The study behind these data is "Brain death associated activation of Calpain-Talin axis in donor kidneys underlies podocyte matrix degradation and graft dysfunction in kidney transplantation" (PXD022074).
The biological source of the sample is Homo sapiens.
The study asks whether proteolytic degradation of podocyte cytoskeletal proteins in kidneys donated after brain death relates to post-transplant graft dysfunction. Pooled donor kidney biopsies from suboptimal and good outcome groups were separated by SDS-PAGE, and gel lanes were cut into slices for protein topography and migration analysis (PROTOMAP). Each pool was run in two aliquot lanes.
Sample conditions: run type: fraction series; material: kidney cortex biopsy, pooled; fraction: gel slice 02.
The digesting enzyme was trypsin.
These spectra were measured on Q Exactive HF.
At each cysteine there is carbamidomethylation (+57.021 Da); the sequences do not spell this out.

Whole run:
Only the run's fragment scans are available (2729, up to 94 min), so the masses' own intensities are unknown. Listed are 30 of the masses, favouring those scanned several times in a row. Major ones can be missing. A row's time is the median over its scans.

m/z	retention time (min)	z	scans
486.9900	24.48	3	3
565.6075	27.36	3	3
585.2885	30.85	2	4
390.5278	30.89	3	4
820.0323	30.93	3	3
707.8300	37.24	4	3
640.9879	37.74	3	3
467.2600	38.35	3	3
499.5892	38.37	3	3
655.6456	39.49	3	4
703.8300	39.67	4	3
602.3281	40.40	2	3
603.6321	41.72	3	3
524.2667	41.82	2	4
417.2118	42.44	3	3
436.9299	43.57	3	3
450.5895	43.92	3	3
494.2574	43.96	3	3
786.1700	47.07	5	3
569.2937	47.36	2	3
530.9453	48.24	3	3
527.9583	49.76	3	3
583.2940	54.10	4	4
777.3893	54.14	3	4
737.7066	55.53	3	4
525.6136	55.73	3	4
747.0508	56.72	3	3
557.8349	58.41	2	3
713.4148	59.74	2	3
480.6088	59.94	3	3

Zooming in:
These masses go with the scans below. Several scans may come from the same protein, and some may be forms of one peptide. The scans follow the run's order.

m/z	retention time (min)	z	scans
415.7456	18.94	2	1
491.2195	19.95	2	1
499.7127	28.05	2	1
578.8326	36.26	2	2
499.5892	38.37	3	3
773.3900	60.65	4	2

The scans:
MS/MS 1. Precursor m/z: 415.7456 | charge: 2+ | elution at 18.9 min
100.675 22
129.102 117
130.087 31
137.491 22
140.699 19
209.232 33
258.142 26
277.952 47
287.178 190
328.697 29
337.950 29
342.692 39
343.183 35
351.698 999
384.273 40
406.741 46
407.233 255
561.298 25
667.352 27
Assignments: nothing assigned
Proposed sequence: unknown

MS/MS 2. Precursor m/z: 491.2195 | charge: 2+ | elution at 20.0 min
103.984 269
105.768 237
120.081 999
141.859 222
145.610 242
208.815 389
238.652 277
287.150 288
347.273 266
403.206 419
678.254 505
Assignments:
403.21 → y3 +NNR
678.25 → y5 +CD
287.15 → b2-NH3
120.08 → imm(F)
Proposed sequence: FRCDNNR
Est. probability: 90%
From: Low-density lipoprotein receptor-related protein 2 (LRP2, P98164)

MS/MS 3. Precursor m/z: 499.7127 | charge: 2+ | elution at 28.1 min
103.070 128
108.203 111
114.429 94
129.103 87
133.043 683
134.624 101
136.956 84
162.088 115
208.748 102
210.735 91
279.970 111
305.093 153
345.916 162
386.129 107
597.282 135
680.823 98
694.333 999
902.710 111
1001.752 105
Assignments: nothing assigned
Proposed sequence: unknown

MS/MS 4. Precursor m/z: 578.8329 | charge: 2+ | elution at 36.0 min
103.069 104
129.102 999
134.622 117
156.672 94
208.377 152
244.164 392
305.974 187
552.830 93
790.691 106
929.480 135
Assignments:
244.16 → y2 +PK
129.10 → y1-H2O
Proposed sequence: KELVLESNPK
Est. probability: 60%
From: DNA repair endonuclease XPF (ERCC4, Q92889), if the peptide is right

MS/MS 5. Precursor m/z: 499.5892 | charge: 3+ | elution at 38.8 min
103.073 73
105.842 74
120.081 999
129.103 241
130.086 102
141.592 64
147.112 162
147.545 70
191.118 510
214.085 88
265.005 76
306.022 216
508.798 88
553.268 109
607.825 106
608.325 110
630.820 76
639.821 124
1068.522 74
Assignments: nothing assigned
Proposed sequence: no confident match

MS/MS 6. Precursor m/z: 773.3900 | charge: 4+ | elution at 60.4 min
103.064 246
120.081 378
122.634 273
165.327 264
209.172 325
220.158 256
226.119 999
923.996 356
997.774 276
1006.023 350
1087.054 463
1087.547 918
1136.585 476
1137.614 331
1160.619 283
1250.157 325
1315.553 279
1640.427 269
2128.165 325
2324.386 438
Assignments: nothing assigned
Proposed sequence: none found

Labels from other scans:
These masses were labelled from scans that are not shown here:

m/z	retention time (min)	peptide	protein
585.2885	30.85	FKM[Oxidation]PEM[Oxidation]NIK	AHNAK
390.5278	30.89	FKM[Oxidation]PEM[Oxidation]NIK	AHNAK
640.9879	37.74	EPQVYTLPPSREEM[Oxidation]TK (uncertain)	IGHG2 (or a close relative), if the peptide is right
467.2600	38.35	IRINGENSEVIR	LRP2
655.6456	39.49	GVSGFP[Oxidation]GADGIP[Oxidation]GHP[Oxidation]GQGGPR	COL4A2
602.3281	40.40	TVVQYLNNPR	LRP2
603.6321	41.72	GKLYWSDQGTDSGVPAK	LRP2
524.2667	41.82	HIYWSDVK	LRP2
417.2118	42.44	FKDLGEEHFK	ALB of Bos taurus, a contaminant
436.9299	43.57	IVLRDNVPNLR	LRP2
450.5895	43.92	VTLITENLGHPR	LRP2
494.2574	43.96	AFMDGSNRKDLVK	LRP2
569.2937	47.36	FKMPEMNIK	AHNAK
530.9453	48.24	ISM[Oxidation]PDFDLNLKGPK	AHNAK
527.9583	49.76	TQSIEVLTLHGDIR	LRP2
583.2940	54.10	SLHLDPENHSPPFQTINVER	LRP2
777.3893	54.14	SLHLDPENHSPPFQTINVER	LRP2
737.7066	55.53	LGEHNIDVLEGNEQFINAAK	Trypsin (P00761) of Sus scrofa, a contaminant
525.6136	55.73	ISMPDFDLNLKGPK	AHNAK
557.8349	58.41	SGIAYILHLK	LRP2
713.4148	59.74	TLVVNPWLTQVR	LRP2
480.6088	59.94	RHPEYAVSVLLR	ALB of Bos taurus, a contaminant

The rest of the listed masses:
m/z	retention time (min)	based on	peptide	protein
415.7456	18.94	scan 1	no label	-
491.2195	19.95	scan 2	FRCDNNR	LRP2
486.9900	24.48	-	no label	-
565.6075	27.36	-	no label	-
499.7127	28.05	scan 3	no label	-
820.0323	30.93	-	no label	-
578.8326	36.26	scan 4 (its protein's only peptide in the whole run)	KELVLESNPK (uncertain)	ERCC4, if the peptide is right (rests on one peptide)
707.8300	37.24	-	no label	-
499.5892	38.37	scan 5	no label	-
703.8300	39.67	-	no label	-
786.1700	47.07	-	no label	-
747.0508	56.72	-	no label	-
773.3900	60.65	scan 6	no label	-